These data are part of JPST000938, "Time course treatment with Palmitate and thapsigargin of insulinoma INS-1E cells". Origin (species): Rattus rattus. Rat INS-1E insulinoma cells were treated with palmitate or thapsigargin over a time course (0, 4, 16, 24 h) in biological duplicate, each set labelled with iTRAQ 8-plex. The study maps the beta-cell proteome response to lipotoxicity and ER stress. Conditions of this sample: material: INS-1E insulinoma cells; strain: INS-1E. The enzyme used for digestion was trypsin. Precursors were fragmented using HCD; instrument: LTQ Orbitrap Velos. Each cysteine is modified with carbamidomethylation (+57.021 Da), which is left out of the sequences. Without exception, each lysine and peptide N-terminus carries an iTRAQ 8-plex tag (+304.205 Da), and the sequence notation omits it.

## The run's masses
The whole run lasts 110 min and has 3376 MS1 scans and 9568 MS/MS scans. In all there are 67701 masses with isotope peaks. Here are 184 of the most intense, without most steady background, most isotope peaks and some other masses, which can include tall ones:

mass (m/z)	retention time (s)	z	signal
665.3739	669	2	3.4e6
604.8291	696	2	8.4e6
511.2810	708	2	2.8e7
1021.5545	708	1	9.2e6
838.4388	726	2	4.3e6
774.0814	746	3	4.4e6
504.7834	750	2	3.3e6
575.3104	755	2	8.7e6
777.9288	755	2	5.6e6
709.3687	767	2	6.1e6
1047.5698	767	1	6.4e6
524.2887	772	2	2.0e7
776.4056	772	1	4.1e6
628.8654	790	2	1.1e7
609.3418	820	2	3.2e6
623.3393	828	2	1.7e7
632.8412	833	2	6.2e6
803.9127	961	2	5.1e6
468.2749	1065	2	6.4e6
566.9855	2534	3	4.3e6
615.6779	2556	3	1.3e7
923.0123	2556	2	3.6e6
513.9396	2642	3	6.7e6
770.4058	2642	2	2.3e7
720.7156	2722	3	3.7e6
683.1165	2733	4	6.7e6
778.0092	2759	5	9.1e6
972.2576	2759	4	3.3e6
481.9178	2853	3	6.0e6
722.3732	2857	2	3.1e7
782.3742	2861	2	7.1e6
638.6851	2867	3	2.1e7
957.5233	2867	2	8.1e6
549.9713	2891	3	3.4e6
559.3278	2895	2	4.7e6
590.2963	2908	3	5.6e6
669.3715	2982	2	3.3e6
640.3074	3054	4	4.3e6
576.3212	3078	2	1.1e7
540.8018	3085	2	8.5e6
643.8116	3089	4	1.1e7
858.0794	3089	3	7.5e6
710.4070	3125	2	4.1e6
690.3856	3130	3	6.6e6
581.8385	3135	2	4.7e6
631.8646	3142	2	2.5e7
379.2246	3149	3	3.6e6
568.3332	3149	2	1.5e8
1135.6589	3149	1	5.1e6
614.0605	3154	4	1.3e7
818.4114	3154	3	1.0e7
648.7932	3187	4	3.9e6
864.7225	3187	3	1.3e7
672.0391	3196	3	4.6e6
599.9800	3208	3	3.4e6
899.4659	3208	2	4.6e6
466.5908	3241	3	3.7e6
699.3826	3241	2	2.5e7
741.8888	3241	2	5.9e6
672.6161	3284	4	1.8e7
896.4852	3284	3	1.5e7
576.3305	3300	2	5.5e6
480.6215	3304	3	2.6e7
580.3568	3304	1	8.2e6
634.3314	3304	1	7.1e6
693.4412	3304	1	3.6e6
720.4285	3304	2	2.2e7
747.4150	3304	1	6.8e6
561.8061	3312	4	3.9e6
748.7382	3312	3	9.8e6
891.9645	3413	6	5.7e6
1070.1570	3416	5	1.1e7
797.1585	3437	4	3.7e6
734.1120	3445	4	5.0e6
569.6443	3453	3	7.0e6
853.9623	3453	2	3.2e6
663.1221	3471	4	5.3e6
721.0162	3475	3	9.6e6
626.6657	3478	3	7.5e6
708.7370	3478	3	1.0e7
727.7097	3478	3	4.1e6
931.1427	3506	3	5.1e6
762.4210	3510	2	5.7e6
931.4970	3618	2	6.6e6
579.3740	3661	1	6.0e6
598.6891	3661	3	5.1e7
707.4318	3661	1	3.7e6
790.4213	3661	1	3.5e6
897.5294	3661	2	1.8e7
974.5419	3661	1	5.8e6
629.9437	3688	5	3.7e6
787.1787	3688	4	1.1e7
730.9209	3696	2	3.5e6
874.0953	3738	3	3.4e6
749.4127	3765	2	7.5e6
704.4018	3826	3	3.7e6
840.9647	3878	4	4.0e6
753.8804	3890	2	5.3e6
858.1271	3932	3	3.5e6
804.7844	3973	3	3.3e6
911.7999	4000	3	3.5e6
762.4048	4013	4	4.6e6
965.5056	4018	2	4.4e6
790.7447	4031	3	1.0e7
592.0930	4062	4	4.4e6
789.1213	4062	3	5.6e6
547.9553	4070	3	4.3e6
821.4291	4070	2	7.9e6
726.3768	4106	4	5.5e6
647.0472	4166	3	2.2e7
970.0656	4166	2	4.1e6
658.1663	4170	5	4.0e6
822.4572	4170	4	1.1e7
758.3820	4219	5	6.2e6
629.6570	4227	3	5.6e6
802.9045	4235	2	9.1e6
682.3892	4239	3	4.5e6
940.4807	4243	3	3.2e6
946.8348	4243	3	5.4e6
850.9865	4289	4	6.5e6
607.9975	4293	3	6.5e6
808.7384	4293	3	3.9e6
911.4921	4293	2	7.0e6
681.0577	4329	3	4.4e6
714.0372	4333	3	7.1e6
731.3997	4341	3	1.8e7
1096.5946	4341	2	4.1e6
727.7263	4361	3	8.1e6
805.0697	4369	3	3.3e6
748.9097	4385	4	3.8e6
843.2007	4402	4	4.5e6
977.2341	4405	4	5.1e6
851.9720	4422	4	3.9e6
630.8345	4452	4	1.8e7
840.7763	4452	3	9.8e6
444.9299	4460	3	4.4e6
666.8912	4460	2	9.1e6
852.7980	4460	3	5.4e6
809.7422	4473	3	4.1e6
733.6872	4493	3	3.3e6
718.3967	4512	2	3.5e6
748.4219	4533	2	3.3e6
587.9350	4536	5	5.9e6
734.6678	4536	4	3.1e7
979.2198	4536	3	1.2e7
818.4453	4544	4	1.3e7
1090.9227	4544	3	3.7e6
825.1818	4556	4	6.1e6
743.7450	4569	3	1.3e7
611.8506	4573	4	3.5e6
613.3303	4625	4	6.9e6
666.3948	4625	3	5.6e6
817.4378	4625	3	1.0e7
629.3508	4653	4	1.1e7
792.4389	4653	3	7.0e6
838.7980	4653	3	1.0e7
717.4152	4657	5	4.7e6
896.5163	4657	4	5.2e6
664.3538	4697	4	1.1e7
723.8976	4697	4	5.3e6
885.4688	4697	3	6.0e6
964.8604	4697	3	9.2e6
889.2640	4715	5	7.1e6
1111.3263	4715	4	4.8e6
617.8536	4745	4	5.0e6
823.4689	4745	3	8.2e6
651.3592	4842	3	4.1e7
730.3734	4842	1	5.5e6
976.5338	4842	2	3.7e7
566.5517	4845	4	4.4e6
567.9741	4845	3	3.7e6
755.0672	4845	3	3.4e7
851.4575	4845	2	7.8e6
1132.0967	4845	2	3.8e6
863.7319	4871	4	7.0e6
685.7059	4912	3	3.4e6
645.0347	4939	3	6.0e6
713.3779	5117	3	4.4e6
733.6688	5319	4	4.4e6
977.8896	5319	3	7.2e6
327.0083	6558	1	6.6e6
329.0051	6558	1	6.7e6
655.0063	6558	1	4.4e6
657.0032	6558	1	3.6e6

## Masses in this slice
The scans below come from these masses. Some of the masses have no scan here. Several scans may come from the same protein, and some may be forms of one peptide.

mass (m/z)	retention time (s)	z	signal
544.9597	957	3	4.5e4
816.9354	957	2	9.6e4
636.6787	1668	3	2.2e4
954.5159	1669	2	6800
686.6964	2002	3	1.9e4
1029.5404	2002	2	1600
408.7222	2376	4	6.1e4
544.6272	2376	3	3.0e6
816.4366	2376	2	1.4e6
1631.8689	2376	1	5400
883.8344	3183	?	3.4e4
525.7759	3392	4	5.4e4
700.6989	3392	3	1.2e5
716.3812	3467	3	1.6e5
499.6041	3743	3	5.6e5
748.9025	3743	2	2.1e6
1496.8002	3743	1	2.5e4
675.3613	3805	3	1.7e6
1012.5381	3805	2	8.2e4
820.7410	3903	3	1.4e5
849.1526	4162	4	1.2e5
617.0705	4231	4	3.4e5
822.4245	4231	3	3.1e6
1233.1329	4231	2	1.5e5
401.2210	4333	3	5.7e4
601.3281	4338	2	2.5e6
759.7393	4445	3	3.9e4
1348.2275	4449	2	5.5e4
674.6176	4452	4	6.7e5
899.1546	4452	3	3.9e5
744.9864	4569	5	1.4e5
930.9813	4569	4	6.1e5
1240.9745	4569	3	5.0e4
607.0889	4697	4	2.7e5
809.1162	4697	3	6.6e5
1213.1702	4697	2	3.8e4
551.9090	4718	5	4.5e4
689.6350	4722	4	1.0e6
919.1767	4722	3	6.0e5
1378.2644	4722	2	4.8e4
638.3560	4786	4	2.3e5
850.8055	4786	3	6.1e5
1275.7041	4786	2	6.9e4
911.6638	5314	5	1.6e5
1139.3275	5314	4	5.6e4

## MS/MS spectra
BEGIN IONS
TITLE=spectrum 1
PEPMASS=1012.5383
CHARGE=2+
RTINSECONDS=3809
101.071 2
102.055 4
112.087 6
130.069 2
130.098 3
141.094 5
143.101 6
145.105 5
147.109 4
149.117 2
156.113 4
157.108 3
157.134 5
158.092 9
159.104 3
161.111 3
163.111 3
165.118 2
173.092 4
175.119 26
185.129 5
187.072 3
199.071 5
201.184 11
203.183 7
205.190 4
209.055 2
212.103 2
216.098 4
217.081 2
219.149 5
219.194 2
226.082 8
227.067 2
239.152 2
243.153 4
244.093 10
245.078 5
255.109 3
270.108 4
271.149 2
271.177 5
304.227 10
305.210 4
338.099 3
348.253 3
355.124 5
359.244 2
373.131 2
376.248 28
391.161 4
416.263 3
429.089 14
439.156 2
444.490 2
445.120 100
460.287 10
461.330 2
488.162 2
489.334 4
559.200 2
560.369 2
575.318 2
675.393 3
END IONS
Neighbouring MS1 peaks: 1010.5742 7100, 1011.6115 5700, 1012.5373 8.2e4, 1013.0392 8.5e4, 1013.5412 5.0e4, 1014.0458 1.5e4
Candidate peptides: {"ALADENEFVRDTALR": "99%"}
Labelled peaks: y1 (175.119); y3 (359.244); y4 (460.287); y5 (575.318); b1 (376.248); b2 (489.334); b3 (560.369); b4 (675.393); y1-H2O (157.108); y1-NH3 (158.092); y2-NH3 (271.177); a1 (348.253); a2 (461.330); int ENE-H2O (355.124); int ENE (373.131); int NEF (391.161); int DENE (488.162); immonium E (102.055); immonium R-NH3 (112.087); cleaved tag (305.210)

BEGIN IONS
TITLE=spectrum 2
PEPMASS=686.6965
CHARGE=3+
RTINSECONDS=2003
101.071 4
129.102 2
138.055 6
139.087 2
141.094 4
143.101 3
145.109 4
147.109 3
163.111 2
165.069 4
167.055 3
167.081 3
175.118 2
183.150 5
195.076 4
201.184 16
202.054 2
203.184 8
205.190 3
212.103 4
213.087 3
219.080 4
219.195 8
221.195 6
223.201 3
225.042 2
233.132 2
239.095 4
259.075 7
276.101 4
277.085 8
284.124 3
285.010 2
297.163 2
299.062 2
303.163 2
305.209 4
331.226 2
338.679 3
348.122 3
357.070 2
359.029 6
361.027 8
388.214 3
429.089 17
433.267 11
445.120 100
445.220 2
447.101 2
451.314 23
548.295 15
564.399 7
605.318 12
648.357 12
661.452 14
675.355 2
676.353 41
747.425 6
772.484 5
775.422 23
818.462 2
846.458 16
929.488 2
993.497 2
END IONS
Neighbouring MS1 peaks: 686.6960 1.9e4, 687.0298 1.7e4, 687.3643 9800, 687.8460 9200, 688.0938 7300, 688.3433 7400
Candidate peptides: {"QDGAVAM[Oxidation]EM[Oxidation]QPLK": "99%"}
Labelled peaks: y1 (451.314); y2 (564.399); y3 (661.452); y3++ (331.226); b1 (433.267); b2 (548.295); b3 (605.318); b4 (676.353); b5 (775.422); b6 (846.458); b7 (993.497); y4-NH3 (772.484); b7-CH4SO (929.488); a4 (648.357); a5 (747.425); a6 (818.462); int AM[Oxidation]E (348.122); immonium Q (101.071); cleaved tag (305.209)

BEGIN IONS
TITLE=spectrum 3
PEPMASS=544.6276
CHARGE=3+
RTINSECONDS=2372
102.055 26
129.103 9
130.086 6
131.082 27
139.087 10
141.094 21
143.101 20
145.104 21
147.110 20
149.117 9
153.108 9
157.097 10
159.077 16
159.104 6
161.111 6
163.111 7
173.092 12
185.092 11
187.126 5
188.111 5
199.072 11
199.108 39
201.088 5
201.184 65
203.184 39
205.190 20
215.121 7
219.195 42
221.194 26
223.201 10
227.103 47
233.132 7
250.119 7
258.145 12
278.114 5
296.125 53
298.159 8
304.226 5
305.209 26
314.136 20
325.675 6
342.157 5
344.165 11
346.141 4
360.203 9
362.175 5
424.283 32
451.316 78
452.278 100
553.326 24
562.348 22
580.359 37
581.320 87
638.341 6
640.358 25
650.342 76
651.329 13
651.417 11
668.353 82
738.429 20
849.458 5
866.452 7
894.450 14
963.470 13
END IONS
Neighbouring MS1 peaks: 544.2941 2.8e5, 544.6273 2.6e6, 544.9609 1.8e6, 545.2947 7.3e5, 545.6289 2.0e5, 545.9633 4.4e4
Candidate peptides: {"FESPESAEK": "99%"}
Labelled peaks: y1 (451.316); y2 (580.359); y4 (738.429); b1 (452.278); b2 (581.320); b3 (668.353); b5 (894.450); y2-H2O (562.348); y5-H2O (849.458); b3-H2O (650.342); b6-H2O (963.470); a1 (424.283); a2 (553.326); a3 (640.358); a5 (866.452); int SA-CO (131.082); int SP-CO (157.097); int SA (159.077); int AE-CO (173.092); int SP (185.092); int PE-CO (199.108); int AE (201.088); int PE (227.103); int ESP-H2O (296.125); int ESP (314.136); immonium E (102.055); cleaved tag (305.209)

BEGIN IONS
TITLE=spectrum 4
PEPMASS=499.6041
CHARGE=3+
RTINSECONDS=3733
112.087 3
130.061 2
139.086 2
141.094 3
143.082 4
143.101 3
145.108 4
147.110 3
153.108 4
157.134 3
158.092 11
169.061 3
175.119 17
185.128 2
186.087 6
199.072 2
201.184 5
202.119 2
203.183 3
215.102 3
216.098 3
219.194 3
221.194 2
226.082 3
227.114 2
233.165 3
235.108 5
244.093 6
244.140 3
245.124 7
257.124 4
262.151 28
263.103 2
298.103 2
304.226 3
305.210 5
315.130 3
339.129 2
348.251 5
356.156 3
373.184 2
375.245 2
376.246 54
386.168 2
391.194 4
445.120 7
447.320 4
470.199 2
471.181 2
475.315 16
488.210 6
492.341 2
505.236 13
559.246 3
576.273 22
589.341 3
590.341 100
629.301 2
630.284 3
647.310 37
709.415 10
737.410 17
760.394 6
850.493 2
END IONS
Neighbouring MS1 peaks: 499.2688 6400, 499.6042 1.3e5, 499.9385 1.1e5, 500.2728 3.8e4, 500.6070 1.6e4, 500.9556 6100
Candidate peptides: {"AVDFLAANESR": "99%"}
Labelled peaks: y1 (175.119); y2 (262.151); y3 (391.194); y4 (505.236); y5 (576.273); y6 (647.310); y7 (760.394); b1 (376.246); b2 (475.315); b3 (590.341); b4 (737.410); b5 (850.493); y1-NH3 (158.092); y2-H2O (244.140); y2-NH3 (245.124); y3-H2O (373.184); y4-NH3 (488.210); y5-NH3 (559.246); y6-H2O (629.301); y6-NH3 (630.284); a1 (348.251); a2 (447.320); a4 (709.415); int AA (143.082); int LA-CO (157.134); int LA (185.128); int AN (186.087); int VD (215.102); int NE-CO (216.098); int NE-H2O (226.082); int DF-CO (235.108); int NE (244.093); int AAN (257.124); int DF (263.103); int ANE (315.130); int AANE (386.168); immonium R-NH3 (112.087); cleaved tag (305.210)

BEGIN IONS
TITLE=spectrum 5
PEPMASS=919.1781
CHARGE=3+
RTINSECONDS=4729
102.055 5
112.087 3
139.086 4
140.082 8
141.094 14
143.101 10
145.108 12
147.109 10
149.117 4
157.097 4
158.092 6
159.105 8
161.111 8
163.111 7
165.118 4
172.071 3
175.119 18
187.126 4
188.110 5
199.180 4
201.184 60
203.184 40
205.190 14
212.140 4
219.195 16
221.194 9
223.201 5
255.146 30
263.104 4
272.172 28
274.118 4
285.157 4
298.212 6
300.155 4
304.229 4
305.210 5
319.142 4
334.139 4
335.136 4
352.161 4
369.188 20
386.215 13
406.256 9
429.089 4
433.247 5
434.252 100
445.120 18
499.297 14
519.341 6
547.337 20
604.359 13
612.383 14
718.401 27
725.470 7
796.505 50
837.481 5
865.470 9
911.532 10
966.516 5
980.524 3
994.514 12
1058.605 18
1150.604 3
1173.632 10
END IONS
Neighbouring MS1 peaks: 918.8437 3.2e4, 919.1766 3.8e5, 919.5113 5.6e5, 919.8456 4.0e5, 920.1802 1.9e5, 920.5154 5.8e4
Candidate peptides: {"EIGNFEVGKDFDALLINPR": "99%"}
Labelled peaks: y1 (175.119); y2 (272.172); y3 (386.215); y4 (499.297); y5 (612.383); y6 (725.470); y7 (796.505); y8 (911.532); y9 (1058.605); y10 (1173.632); b1 (434.252); b2 (547.337); b3 (604.359); b4 (718.401); b5 (865.470); b6 (994.514); b8 (1150.604); b12++ (980.524); y1-NH3 (158.092); y2-NH3 (255.146); y3-NH3 (369.188); a1 (406.256); a2 (519.341); a5 (837.481); a6 (966.516); int VG (157.097); int GN (172.071); int DF (263.104); int IGN (285.157); int ALL (298.212); int DAL (300.155); int GNF (319.142); int FDA (334.139); immonium E (102.055); immonium R-NH3 (112.087); cleaved tag (305.210)

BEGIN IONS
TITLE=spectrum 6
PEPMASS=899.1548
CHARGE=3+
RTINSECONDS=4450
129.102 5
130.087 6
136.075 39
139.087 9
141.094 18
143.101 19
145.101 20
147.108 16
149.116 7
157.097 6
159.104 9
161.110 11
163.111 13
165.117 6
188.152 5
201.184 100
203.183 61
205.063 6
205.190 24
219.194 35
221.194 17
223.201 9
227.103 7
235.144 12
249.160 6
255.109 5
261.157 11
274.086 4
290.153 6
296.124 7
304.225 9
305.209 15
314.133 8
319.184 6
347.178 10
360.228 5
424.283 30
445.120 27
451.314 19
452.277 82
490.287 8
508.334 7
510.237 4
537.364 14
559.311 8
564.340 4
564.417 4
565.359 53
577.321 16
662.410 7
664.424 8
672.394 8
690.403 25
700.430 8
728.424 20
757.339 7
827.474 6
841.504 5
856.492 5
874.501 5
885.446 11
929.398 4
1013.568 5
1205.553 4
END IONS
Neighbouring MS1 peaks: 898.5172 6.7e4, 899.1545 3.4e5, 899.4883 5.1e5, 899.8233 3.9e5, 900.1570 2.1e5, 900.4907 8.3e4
Candidate peptides: {"FLYLGDDRNIEEVYVGGK": "99%"}
Labelled peaks: y1 (451.314); y2 (508.334); y4 (664.424); b1 (452.277); b2 (565.359); b3 (728.424); b4 (841.504); b12++ (885.446); a1 (424.283); a2 (537.364); a3 (700.430); immonium Y (136.075); cleaved tag (305.209)

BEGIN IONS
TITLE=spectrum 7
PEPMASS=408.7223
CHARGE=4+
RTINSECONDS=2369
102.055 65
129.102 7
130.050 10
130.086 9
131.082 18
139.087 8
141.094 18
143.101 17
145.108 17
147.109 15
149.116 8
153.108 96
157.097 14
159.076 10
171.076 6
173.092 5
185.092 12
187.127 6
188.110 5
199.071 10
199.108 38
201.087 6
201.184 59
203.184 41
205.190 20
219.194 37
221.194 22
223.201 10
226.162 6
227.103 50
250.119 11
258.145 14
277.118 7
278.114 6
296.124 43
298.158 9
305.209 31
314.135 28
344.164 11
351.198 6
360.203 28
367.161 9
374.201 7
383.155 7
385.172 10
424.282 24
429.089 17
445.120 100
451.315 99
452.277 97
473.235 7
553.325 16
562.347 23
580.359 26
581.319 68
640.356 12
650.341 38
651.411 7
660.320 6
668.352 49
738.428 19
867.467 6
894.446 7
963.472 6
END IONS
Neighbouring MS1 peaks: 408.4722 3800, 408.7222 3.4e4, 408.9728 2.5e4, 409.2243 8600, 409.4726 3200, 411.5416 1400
The same neutral mass as scan 3, in a different charge state and at about the same time. Recurring here: that scan's b1, b2, b3, b5, y1, y2 and y4.
Candidate peptides: {"FESPESAEK": "99%"}
Labelled peaks: y1 (451.315); y1++ (226.162); y2 (580.359); y4 (738.428); y5 (867.467); b1 (452.277); b2 (581.319); b3 (668.352); b5 (894.446); y2-H2O (562.347); b3-H2O (650.341); b6-H2O (963.472); a1 (424.282); a2 (553.325); a3 (640.356); int ESP-H2O (296.124); int ESP (314.135); int PESA (385.172); immonium E (102.055); cleaved tag (305.209)

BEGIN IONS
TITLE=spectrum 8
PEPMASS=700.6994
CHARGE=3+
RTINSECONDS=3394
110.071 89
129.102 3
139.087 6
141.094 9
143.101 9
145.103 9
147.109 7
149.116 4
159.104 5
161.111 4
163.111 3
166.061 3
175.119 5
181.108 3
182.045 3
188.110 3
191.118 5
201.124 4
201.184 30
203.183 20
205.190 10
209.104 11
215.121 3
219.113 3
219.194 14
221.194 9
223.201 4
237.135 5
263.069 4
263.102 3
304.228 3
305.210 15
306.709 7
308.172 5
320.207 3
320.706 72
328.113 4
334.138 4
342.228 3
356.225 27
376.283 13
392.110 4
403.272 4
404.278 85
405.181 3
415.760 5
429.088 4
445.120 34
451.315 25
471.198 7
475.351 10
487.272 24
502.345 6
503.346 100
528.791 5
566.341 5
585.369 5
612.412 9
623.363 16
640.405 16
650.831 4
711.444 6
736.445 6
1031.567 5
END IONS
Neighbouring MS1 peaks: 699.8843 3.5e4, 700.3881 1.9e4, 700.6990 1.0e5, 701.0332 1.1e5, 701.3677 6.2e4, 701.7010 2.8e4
Candidate peptides: {"VVHAFDM[Oxidation]EDLGDK": "99%"}
Labelled peaks: y1 (451.315); y2 (566.341); y3 (623.363); y4 (736.445); b1 (404.278); b2 (503.346); b3 (640.405); b3++ (320.706); b4 (711.444); b4++ (356.225); b6++ (487.272); a1 (376.283); a2 (475.351); a3 (612.412); int HA-CO (181.108); int AF-CO (191.118); int HA (209.104); int AF (219.113); int VH (237.135); int DM[Oxidation] (263.069); int FD (263.102); int VHA (308.172); int AFD (334.138); int DM[Oxidation]E (392.110); int HAFD (471.198); immonium H (110.071); cleaved tag (305.210)

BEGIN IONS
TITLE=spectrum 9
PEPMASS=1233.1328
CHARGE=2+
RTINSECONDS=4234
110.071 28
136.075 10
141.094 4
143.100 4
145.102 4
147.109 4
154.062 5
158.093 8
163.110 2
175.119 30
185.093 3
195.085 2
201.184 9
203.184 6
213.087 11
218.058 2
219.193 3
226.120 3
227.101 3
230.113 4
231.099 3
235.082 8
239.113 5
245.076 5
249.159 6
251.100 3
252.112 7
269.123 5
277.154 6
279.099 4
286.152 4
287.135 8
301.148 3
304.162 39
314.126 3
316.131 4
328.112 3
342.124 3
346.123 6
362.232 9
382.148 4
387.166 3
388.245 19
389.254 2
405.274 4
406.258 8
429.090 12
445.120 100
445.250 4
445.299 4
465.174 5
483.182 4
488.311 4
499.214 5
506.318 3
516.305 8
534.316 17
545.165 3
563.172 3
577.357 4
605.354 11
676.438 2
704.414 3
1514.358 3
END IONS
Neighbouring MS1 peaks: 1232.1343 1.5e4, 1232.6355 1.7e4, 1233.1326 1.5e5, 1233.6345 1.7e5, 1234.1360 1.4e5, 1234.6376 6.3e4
Candidate peptides: {"TQAVFNHTEDYILLPDER": "90%"}
Labelled peaks: y1 (175.119); y2 (304.162); b1 (406.258); b2 (534.316); b3 (605.354); b4 (704.414); y1-NH3 (158.093); y2-H2O (286.152); y2-NH3 (287.135); y4-NH3 (499.214); b2-H2O (516.305); a2 (506.318); a3 (577.357); int TED-H2O (328.112); int PDE (342.124); int TED (346.123); int HTED (483.182); immonium H (110.071); immonium Y (136.075)

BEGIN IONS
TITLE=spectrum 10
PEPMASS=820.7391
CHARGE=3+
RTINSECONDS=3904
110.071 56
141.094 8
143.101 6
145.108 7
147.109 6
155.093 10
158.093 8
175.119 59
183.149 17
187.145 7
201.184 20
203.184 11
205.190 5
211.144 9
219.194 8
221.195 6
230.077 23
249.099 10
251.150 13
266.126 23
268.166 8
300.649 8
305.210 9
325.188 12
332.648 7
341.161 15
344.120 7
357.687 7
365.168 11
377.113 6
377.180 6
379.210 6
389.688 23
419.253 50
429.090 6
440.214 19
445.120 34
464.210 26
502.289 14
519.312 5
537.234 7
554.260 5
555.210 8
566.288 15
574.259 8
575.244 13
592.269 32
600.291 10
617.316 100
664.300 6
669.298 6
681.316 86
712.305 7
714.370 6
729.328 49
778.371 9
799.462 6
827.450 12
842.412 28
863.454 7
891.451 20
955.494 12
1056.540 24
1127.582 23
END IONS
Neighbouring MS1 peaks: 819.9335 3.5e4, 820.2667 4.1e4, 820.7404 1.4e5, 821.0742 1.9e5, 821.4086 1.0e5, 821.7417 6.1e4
Candidate peptides: {"NM[Oxidation]DPLNDNVATLLHQSSDR": "99%"}
Labelled peaks: y1 (175.119); y3 (377.180); y4 (464.210); y5 (592.269); y6 (729.328); y6++ (365.168); y7 (842.412); y8 (955.494); y9 (1056.540); y10 (1127.582); b1 (419.253); b2 (566.288); b3 (681.316); b4 (778.371); b5 (891.451); y1-NH3 (158.093); y5-H2O (574.259); y5-NH3 (575.244); y6-NH3 (712.305); b2-CH4SO (502.289); b3-CH4SO (617.316); b4-CH4SO (714.370); b5-CH4SO (827.450); a5 (863.454); int PL-CO (183.149); int PL (211.144); int ND (230.077); int LH (251.150); int HQ (266.126); int PLN (325.188); int NDN (344.120); int LHQ (379.210); int DPLN (440.214); int PLNDN (554.260); immonium H (110.071); cleaved tag (305.210)

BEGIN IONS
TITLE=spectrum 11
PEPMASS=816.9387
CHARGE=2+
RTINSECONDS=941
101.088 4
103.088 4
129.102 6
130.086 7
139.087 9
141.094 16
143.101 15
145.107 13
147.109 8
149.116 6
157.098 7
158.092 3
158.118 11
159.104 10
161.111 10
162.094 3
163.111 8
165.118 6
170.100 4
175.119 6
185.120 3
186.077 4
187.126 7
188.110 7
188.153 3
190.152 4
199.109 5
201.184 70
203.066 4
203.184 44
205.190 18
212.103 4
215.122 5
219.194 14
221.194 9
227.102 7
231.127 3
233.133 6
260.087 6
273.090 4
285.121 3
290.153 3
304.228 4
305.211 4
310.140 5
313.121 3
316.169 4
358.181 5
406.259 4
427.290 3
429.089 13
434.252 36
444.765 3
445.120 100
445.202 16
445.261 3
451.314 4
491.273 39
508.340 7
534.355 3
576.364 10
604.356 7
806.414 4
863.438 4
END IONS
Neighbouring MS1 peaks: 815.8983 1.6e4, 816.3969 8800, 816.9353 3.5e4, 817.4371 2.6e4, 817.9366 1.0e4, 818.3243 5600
Candidate peptides: {"EGISDGATM[Oxidation]K": "99%"}
Labelled peaks: y1 (451.314); b1 (434.252); b2 (491.273); b3 (604.356); b5 (806.414); b6 (863.438); y2-CH4SO (534.355); a1 (406.259); a3 (576.364); cleaved tag (305.211)

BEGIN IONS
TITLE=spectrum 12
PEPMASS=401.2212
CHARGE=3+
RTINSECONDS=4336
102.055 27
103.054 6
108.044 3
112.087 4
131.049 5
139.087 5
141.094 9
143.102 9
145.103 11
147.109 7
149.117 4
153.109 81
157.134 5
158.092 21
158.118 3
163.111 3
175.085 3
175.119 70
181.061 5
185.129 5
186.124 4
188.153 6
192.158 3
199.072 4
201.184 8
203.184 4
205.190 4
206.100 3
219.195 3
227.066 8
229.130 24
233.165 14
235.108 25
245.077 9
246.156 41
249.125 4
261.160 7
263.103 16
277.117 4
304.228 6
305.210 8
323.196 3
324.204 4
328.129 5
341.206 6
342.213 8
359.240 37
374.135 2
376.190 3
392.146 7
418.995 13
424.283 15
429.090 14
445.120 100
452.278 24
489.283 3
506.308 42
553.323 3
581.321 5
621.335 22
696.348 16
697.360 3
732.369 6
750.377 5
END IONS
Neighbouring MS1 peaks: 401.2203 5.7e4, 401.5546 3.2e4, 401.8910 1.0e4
Candidate peptides: {"FEDFLAR": "99%"}
Labelled peaks: y1 (175.119); y2 (246.156); y3 (359.240); y4 (506.308); y5 (621.335); y6 (750.377); b1 (452.278); b2 (581.321); b3 (696.348); y1-NH3 (158.092); y2-NH3 (229.130); y3-NH3 (342.213); y4-NH3 (489.283); y6-H2O (732.369); a1 (424.283); a2 (553.323); int LA-CO (157.134); int LA (185.129); int ED-H2O (227.066); int FL-CO (233.165); int DF-CO (235.108); int ED (245.077); int FL (261.160); int DF (263.103); int EDF-H2O (374.135); int DFL (376.190); int EDF (392.146); immonium E (102.055); immonium R-NH3 (112.087); cleaved tag (305.210); b3 iso1 (697.360)

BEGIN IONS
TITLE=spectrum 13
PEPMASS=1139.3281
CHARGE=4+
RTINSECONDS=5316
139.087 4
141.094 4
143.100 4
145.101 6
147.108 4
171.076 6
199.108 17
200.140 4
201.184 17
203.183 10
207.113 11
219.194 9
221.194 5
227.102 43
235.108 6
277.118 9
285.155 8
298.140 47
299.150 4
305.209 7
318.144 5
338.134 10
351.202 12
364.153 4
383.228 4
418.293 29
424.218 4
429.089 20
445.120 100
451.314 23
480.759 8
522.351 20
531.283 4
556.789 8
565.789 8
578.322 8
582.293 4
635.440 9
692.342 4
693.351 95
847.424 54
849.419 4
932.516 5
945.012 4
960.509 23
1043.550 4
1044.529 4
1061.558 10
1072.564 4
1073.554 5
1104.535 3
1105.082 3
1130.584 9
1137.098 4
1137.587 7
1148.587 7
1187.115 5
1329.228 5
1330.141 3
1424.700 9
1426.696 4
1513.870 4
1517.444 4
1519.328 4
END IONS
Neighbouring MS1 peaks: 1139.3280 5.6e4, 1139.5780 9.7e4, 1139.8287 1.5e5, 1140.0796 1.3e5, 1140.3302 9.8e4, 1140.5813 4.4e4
Candidate peptides: {"ICDPGLTSFEPEALGNLVEGM[Oxidation]DFHRFYFENLLAK": "90%"}
Labelled peaks: y1 (451.314); y2 (522.351); y3 (635.440); y12++ (945.012); y15++ (1104.535); b1 (418.293); b2 (578.322); b3 (693.351); b5 (847.424); b6 (960.509); b7 (1061.558); b8 (1148.587); b10 (1424.700); y15-CH4SO++ (1072.564); b7-H2O (1043.550); b8-H2O (1130.584); a6 (932.516); int LGN (285.155); int PEA (298.140); int SFE (364.153); int PEALGN (582.293); cleaved tag (305.209)

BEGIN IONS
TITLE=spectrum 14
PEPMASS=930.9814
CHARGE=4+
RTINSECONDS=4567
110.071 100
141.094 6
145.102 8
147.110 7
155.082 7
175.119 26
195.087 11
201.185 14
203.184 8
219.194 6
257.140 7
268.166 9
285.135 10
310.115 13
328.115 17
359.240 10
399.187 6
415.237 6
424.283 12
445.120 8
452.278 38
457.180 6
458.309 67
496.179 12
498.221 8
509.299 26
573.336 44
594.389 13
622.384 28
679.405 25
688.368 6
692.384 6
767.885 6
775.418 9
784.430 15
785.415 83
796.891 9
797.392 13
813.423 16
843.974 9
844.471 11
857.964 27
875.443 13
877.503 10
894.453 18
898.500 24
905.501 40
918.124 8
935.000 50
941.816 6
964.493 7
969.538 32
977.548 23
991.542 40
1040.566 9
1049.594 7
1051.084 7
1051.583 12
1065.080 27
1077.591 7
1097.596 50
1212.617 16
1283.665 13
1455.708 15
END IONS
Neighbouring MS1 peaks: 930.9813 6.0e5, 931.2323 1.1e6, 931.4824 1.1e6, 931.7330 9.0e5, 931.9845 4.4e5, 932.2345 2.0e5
Candidate peptides: {"FGLGPEPPRQPSFPGLFHGDADGAALPDDVALR": "99%"}
Labelled peaks: y1 (175.119); y3 (359.240); y4 (458.309); y5 (573.336); y6 (688.368); y7 (785.415); y8 (898.500); y9 (969.538); y10 (1040.566); y11 (1097.596); y12 (1212.617); y13 (1283.665); y15 (1455.708); y16++ (796.891); b1 (452.278); b2 (509.299); b3 (622.384); b4 (679.405); b6 (905.501); b10++ (692.384); b12++ (784.430); b13++ (857.964); b15++ (935.000); b16++ (991.542); b17++ (1065.080); b20+++ (813.423); b22+++ (875.443); b23+++ (894.453); b24+++ (918.124); b25+++ (941.816); b12-H2O++ (775.418); a1 (424.283); a3 (594.389); a6 (877.503); int GP (155.082); int HG (195.087); int FH-CO (257.140); int LGP (268.166); int FH (285.135); int HGD (310.115); int PDD (328.115); int FPGL (415.237); int FHGD (457.180); int PDDVA (498.221); immonium H (110.071); y16++ iso1 (797.392)

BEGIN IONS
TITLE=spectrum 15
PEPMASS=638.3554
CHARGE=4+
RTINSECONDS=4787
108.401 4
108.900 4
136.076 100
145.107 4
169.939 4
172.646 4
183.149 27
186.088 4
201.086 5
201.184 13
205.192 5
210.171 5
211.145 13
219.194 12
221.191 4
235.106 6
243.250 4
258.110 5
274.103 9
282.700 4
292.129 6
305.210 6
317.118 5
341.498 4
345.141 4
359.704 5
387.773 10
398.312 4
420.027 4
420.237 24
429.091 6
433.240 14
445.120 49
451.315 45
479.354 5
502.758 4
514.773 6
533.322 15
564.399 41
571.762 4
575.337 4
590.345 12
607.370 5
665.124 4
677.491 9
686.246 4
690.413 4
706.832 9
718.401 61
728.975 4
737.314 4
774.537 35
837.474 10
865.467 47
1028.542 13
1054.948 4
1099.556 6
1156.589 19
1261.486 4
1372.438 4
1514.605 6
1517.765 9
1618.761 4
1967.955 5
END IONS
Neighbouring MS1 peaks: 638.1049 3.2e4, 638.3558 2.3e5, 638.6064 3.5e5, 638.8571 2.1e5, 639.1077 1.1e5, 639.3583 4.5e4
Candidate peptides: {"DLGQFYAGLSGEAYPIIK": "99%"}
Labelled peaks: y1 (451.315); y2 (564.399); y2++ (282.700); y3 (677.491); y4 (774.537); y4++ (387.773); b1 (420.237); b2 (533.322); b3 (590.345); b4 (718.401); b5 (865.467); b6 (1028.542); b7 (1099.556); b8 (1156.589); a4 (690.413); a5 (837.474); int PI-CO (183.149); int GQ (186.088); int EA (201.086); int PI (211.145); int YA (235.106); int GEA (258.110); int SGE (274.103); int YAG (292.129); int SGEA (345.141); immonium Y (136.076); cleaved tag (305.210)

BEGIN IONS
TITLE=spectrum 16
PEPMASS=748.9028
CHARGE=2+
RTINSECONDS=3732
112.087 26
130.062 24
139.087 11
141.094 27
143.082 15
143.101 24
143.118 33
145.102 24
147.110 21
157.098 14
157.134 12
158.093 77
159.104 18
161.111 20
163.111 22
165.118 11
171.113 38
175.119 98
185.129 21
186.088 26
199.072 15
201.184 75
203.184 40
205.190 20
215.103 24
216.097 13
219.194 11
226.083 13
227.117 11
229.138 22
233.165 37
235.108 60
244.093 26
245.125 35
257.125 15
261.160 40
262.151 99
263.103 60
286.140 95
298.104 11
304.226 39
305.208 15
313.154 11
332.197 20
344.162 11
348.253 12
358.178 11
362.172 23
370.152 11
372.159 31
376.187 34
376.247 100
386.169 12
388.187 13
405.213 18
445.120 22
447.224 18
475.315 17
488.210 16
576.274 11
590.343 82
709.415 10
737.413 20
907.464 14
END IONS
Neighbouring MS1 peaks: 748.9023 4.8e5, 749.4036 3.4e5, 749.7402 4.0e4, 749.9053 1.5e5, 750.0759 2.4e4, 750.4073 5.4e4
The same neutral mass as scan 4, in a different charge state and at about the same time. The peaks in common include that scan's b1, b2, b3, b4, y1, y2 and y5.
Candidate peptides: {"AVDFLAANESR": "99%"}
Labelled peaks: y1 (175.119); y2 (262.151); y5 (576.274); y8 (907.464); b1 (376.247); b2 (475.315); b3 (590.343); b4 (737.413); y1-NH3 (158.093); y2-NH3 (245.125); y4-NH3 (488.210); a1 (348.253); a4 (709.415); int AAN (257.125); int FLA (332.197); int VDF (362.172); int DFL (376.187); int AANE (386.169); int DFLA (447.224); immonium R-NH3 (112.087); cleaved tag (305.208)

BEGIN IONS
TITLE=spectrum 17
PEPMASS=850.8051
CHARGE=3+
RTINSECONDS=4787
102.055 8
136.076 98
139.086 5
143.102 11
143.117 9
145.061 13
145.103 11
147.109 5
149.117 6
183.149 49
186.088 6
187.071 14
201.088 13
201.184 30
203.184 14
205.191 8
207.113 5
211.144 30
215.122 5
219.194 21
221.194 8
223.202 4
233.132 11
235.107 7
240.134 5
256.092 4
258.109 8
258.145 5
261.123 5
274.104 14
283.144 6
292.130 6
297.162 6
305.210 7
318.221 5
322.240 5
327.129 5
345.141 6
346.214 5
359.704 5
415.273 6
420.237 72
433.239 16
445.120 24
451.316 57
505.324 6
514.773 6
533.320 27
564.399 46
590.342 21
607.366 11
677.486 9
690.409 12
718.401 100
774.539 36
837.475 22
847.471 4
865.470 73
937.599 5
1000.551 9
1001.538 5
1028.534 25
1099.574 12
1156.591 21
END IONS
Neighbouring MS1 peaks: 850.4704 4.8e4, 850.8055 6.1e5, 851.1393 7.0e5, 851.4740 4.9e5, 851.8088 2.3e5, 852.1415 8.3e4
Same neutral mass as scan 15, at another charge and at about the same time. Recurring here: that scan's b5, b6, b7, b8, y1, y2, y3 and y4.
Candidate peptides: {"DLGQFYAGLSGEAYPIIK": "99%"}
Labelled peaks: y1 (451.316); y2 (564.399); y3 (677.486); y4 (774.539); y5 (937.599); b1 (420.237); b2 (533.320); b3 (590.342); b4 (718.401); b5 (865.470); b6 (1028.534); b7 (1099.574); b8 (1156.591); y16-H2O++ (1000.551); b5-H2O (847.471); a2 (505.324); a4 (690.409); a5 (837.475); int SG (145.061); int PI-CO (183.149); int GQ (186.088); int GE (187.071); int EA (201.088); int YA-CO (207.113); int PI (211.144); int YP-CO (233.132); int YA (235.107); int GLS-H2O (240.134); int SGE-H2O (256.092); int GEA (258.109); int GLS (258.145); int YP (261.123); int SGE (274.104); int YAG (292.130); int SGEA (345.141); immonium E (102.055); immonium Y (136.076); cleaved tag (305.210)

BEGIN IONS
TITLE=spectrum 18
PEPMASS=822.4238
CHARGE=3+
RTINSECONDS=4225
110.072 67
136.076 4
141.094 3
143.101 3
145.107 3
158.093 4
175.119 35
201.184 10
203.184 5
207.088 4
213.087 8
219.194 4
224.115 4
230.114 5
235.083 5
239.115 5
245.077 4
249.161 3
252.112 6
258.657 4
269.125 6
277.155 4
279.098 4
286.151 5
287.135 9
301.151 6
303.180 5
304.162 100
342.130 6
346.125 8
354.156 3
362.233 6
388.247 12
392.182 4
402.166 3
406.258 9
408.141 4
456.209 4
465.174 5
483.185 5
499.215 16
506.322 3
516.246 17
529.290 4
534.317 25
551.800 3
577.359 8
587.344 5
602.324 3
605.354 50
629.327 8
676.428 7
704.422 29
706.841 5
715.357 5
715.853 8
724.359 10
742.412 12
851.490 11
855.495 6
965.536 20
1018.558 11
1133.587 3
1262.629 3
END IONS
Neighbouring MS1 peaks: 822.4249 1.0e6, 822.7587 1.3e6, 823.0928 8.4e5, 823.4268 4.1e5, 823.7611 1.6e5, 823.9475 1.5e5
Same neutral mass as scan 9, in a different charge state and at about the same time. The peaks in common include scan 9's b1, b2, b3, b4, y1 and y2.
Candidate peptides: {"TQAVFNHTEDYILLPDER": "99%"}
Labelled peaks: y1 (175.119); y2 (304.162); y4 (516.246); y5 (629.327); y6 (742.412); y7 (855.495); y8 (1018.558); y9 (1133.587); y10 (1262.629); b1 (406.258); b2 (534.317); b3 (605.354); b4 (704.422); b5 (851.490); b6 (965.536); b7++ (551.800); b8++ (602.324); b10++ (724.359); y1-NH3 (158.093); y2-H2O (286.151); y2-NH3 (287.135); y3-NH3 (402.166); y4-NH3 (499.215); b3-H2O (587.344); b10-H2O++ (715.357); b10-NH3++ (715.853); a2 (506.322); a3 (577.359); a4 (676.428); int PD (213.087); int NH-CO (224.115); int HT (239.115); int ED (245.077); int YI-CO (249.161); int NH (252.112); int YI (277.155); int DY (279.098); int PDE (342.130); int TED (346.125); int DYI (392.182); int EDY (408.141); int HTED (483.185); immonium H (110.072); immonium Y (136.076)

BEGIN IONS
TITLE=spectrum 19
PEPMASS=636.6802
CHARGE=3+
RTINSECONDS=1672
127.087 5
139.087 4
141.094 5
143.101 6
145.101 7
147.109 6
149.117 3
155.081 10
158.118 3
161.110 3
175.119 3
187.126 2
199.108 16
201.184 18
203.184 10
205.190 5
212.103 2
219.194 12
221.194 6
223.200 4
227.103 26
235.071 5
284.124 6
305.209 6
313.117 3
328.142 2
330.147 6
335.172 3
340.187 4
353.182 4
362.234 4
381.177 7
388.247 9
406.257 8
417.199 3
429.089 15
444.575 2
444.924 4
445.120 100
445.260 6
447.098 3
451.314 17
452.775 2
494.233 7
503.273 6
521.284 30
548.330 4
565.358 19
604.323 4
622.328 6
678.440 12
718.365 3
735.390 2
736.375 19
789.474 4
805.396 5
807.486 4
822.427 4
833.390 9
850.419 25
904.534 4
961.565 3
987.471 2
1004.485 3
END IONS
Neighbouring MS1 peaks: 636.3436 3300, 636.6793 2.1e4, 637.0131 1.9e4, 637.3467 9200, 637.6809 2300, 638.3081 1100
Candidate peptides: {"TDTNNPGPEINK": "99%"}
Labelled peaks: y1 (451.314); y2 (565.358); y3 (678.440); y4 (807.486); y5 (904.534); y5++ (452.775); y6 (961.565); b1 (406.257); b2 (521.284); b3 (622.328); b4 (736.375); b5 (850.419); b7 (1004.485); y2-NH3 (548.330); y4-H2O (789.474); b2-H2O (503.273); b3-H2O (604.323); b4-H2O (718.365); b5-NH3 (833.390); b7-NH3 (987.471); a5 (822.427); int GPE (284.124); int PEI (340.187); int PGPE (381.177); cleaved tag (305.209)

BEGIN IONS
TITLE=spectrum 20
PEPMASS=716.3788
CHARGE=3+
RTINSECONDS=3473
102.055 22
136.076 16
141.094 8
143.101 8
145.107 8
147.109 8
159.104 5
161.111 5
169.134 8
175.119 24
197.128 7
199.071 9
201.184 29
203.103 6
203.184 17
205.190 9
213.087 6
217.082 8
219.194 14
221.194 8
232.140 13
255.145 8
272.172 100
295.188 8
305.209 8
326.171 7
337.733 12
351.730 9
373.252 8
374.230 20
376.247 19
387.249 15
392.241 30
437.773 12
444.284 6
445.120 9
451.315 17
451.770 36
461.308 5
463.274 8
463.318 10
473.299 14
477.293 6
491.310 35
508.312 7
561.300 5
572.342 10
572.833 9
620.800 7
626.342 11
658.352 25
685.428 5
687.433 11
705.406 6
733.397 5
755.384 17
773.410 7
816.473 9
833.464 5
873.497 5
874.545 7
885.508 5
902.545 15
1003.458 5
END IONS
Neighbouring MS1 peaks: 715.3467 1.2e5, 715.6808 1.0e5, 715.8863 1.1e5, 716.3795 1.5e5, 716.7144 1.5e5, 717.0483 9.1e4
Candidate peptides: {"RQLAELETEDGLRESP": "99%"}
Labelled peaks: y2 (203.103); y6 (658.352); y9 (1003.458); b1 (461.308); b2++ (295.188); b3++ (351.730); b4++ (387.249); b5++ (451.770); b6++ (508.312); b7++ (572.833); b2-NH3 (572.342); b3-NH3 (685.428); b5-NH3 (885.508); immonium E (102.055); cleaved tag (305.209)

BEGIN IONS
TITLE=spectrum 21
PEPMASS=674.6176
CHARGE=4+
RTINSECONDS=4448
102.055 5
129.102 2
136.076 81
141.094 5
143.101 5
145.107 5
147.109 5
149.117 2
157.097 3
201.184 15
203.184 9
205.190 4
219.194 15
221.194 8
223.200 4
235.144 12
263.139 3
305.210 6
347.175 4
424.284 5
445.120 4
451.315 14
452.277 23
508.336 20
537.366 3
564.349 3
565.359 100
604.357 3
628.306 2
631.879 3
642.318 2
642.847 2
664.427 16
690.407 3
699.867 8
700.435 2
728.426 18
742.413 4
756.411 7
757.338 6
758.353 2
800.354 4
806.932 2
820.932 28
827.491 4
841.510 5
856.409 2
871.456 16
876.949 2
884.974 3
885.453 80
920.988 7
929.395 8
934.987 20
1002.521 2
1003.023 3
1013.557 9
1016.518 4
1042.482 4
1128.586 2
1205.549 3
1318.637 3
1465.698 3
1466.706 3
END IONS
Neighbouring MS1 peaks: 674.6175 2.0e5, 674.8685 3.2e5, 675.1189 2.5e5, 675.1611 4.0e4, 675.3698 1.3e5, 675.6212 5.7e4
Same neutral mass as scan 6, at another charge and at about the same time. Recurring here: that scan's b1, b2, b3, b4, b12++, y1, y2 and y4.
Candidate peptides: {"FLYLGDDRNIEEVYVGGK": "99%"}
Labelled peaks: y1 (451.315); y2 (508.336); y4 (664.427); y5 (827.491); b1 (452.277); b2 (565.359); b3 (728.426); b4 (841.510); b6 (1013.557); b7 (1128.586); b8++ (642.847); b9++ (699.867); b10++ (756.411); b11++ (820.932); b12++ (885.453); b13++ (934.987); b14++ (1016.518); a1 (424.284); a2 (537.366); a3 (700.435); int VG-CO (129.102); int VG (157.097); int VY-CO (235.144); int VY (263.139); immonium E (102.055); immonium Y (136.076); cleaved tag (305.210)

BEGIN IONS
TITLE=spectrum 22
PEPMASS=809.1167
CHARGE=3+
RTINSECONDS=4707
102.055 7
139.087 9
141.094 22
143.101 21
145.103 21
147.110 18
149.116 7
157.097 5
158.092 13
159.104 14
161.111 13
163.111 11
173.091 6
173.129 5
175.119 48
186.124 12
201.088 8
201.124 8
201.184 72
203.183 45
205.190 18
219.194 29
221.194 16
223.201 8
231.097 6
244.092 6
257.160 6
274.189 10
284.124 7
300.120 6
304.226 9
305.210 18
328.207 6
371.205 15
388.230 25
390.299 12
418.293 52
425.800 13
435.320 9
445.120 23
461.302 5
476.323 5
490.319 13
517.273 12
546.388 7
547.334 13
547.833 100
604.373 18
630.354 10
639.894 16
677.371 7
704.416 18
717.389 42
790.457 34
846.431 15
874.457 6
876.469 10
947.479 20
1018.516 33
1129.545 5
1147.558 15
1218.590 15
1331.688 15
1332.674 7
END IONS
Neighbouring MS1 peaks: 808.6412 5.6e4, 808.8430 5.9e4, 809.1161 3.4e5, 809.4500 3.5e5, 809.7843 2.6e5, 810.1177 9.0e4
Candidate peptides: {"LKEDLAEATESLENVR": "99%"}
Labelled peaks: y1 (175.119); y2 (274.189); y3 (388.230); y4 (517.273); y5 (630.354); y6 (717.389); y7 (846.431); y8 (947.479); y9 (1018.516); y10 (1147.558); y11 (1218.590); y12 (1331.688); b1 (418.293); b2++ (425.800); b3++ (490.319); b4++ (547.833); b5++ (604.373); b6++ (639.894); b7++ (704.416); b9++ (790.457); y1-NH3 (158.092); y2-NH3 (257.160); y3-NH3 (371.205); y10-H2O (1129.545); a1 (390.299); int AT (173.091); int SL-CO (173.129); int AE (201.088); int SL (201.124); int TE (231.097); int EN (244.092); int KED (677.371); immonium E (102.055); cleaved tag (305.210); y12 iso1 (1332.674)

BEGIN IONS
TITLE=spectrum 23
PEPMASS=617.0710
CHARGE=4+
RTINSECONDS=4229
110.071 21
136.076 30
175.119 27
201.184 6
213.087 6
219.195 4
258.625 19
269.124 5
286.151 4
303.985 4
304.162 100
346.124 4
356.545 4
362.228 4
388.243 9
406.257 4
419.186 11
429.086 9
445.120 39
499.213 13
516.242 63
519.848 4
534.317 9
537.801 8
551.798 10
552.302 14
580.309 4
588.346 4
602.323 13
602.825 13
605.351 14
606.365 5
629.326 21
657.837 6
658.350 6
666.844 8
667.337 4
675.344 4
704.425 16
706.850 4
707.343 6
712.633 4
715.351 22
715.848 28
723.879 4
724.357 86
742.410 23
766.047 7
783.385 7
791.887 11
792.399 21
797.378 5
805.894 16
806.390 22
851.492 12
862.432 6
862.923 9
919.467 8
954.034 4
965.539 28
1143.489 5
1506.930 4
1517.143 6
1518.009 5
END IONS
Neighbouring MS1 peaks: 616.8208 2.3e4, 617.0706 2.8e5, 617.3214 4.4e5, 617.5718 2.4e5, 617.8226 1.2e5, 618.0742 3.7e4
Same neutral mass as scan 9, in a different charge state and at about the same time. Shared peaks include that scan's b1, b2, b3, b4, y1 and y2.
Candidate peptides: {"TQAVFNHTEDYILLPDER": "99%"}
Labelled peaks: y1 (175.119); y2 (304.162); y3 (419.186); y4 (516.242); y4++ (258.625); y5 (629.326); y6 (742.410); b1 (406.257); b2 (534.317); b3 (605.351); b4 (704.425); b5 (851.492); b6 (965.539); b7++ (551.798); b8++ (602.323); b9++ (666.844); b10++ (724.357); b11++ (805.894); b12++ (862.432); y2-H2O (286.151); y4-NH3 (499.213); b9-H2O++ (657.837); b10-H2O++ (715.351); b10-NH3++ (715.848); b11-NH3++ (797.378); int PD (213.087); int TED (346.124); immonium H (110.071); immonium Y (136.076); b8++ iso1 (602.825); b3 iso1 (606.365); b9++ iso1 (667.337); b11++ iso1 (806.390); b12++ iso1 (862.923)

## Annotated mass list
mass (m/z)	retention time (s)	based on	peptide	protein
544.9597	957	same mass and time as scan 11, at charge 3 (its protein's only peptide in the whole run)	EGISDGATM[Oxidation]K	Akt2 (rests on one peptide)
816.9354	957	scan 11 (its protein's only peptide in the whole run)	EGISDGATM[Oxidation]K	Akt2 (rests on one peptide)
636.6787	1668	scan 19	TDTNNPGPEINK	Helz
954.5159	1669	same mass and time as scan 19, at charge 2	TDTNNPGPEINK	Helz
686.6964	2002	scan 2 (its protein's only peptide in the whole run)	QDGAVAM[Oxidation]EM[Oxidation]QPLK	Atp2b3 (rests on one peptide)
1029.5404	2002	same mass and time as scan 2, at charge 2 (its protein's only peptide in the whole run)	QDGAVAM[Oxidation]EM[Oxidation]QPLK	Atp2b3 (rests on one peptide)
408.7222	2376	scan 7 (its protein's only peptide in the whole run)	FESPESAEK	Myef2 (rests on one peptide)
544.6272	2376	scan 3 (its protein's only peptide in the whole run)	FESPESAEK	Myef2 (rests on one peptide)
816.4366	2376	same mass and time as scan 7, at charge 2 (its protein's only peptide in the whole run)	FESPESAEK	Myef2 (rests on one peptide)
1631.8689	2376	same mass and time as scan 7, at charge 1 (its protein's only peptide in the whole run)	FESPESAEK	Myef2 (rests on one peptide)
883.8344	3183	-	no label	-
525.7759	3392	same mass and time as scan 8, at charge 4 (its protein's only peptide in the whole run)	VVHAFDM[Oxidation]EDLGDK	Cisd1 (rests on one peptide)
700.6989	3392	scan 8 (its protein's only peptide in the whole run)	VVHAFDM[Oxidation]EDLGDK	Cisd1 (rests on one peptide)
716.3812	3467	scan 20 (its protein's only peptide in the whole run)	RQLAELETEDGLRESP	Mtmr9 (rests on one peptide)
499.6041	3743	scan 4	AVDFLAANESR	Lemd3
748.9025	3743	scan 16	AVDFLAANESR	Lemd3
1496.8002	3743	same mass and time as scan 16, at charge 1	AVDFLAANESR	Lemd3
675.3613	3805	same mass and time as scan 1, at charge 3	ALADENEFVRDTALR	Gcn1
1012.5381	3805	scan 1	ALADENEFVRDTALR	Gcn1
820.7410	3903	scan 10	NM[Oxidation]DPLNDNVATLLHQSSDR	Myh10
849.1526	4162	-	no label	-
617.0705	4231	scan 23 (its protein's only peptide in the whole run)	TQAVFNHTEDYILLPDER	Cstf1 (rests on one peptide)
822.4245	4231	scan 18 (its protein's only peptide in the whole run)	TQAVFNHTEDYILLPDER	Cstf1 (rests on one peptide)
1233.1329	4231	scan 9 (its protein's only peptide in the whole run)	TQAVFNHTEDYILLPDER	Cstf1 (rests on one peptide)
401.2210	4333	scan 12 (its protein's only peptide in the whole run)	FEDFLAR	Ogdhl (rests on one peptide)
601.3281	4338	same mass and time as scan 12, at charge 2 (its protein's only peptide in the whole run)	FEDFLAR	Ogdhl (rests on one peptide)
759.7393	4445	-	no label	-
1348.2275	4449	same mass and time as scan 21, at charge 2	FLYLGDDRNIEEVYVGGK	Gda
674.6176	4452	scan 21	FLYLGDDRNIEEVYVGGK	Gda
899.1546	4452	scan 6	FLYLGDDRNIEEVYVGGK	Gda
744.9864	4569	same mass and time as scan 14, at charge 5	FGLGPEPPRQPSFPGLFHGDADGAALPDDVALR	Nudt19
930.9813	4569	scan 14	FGLGPEPPRQPSFPGLFHGDADGAALPDDVALR	Nudt19
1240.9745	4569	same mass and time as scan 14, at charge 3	FGLGPEPPRQPSFPGLFHGDADGAALPDDVALR	Nudt19
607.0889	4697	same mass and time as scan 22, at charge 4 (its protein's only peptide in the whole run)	LKEDLAEATESLENVR	Mcub (rests on one peptide)
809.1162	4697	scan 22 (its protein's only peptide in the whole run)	LKEDLAEATESLENVR	Mcub (rests on one peptide)
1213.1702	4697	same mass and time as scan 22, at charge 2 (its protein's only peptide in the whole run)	LKEDLAEATESLENVR	Mcub (rests on one peptide)
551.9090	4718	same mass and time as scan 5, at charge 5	EIGNFEVGKDFDALLINPR	Gda
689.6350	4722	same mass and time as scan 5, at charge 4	EIGNFEVGKDFDALLINPR	Gda
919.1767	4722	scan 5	EIGNFEVGKDFDALLINPR	Gda
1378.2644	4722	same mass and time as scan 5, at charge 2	EIGNFEVGKDFDALLINPR	Gda
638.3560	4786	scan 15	DLGQFYAGLSGEAYPIIK	Epm2aip1
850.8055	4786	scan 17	DLGQFYAGLSGEAYPIIK	Epm2aip1
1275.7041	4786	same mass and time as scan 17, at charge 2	DLGQFYAGLSGEAYPIIK	Epm2aip1
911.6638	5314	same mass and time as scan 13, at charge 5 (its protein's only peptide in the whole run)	ICDPGLTSFEPEALGNLVEGM[Oxidation]DFHRFYFENLLAK	Camk2b (rests on one peptide)
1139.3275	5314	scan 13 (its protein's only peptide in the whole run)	ICDPGLTSFEPEALGNLVEGM[Oxidation]DFHRFYFENLLAK	Camk2b (rests on one peptide)

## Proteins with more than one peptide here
- Scans 5, 6 and 21: 2 peptides of Guanine deaminase (Gda, Q9WTT6, Rattus norvegicus). These scans cover residues 385-403 and 428-445 of its 454 residues.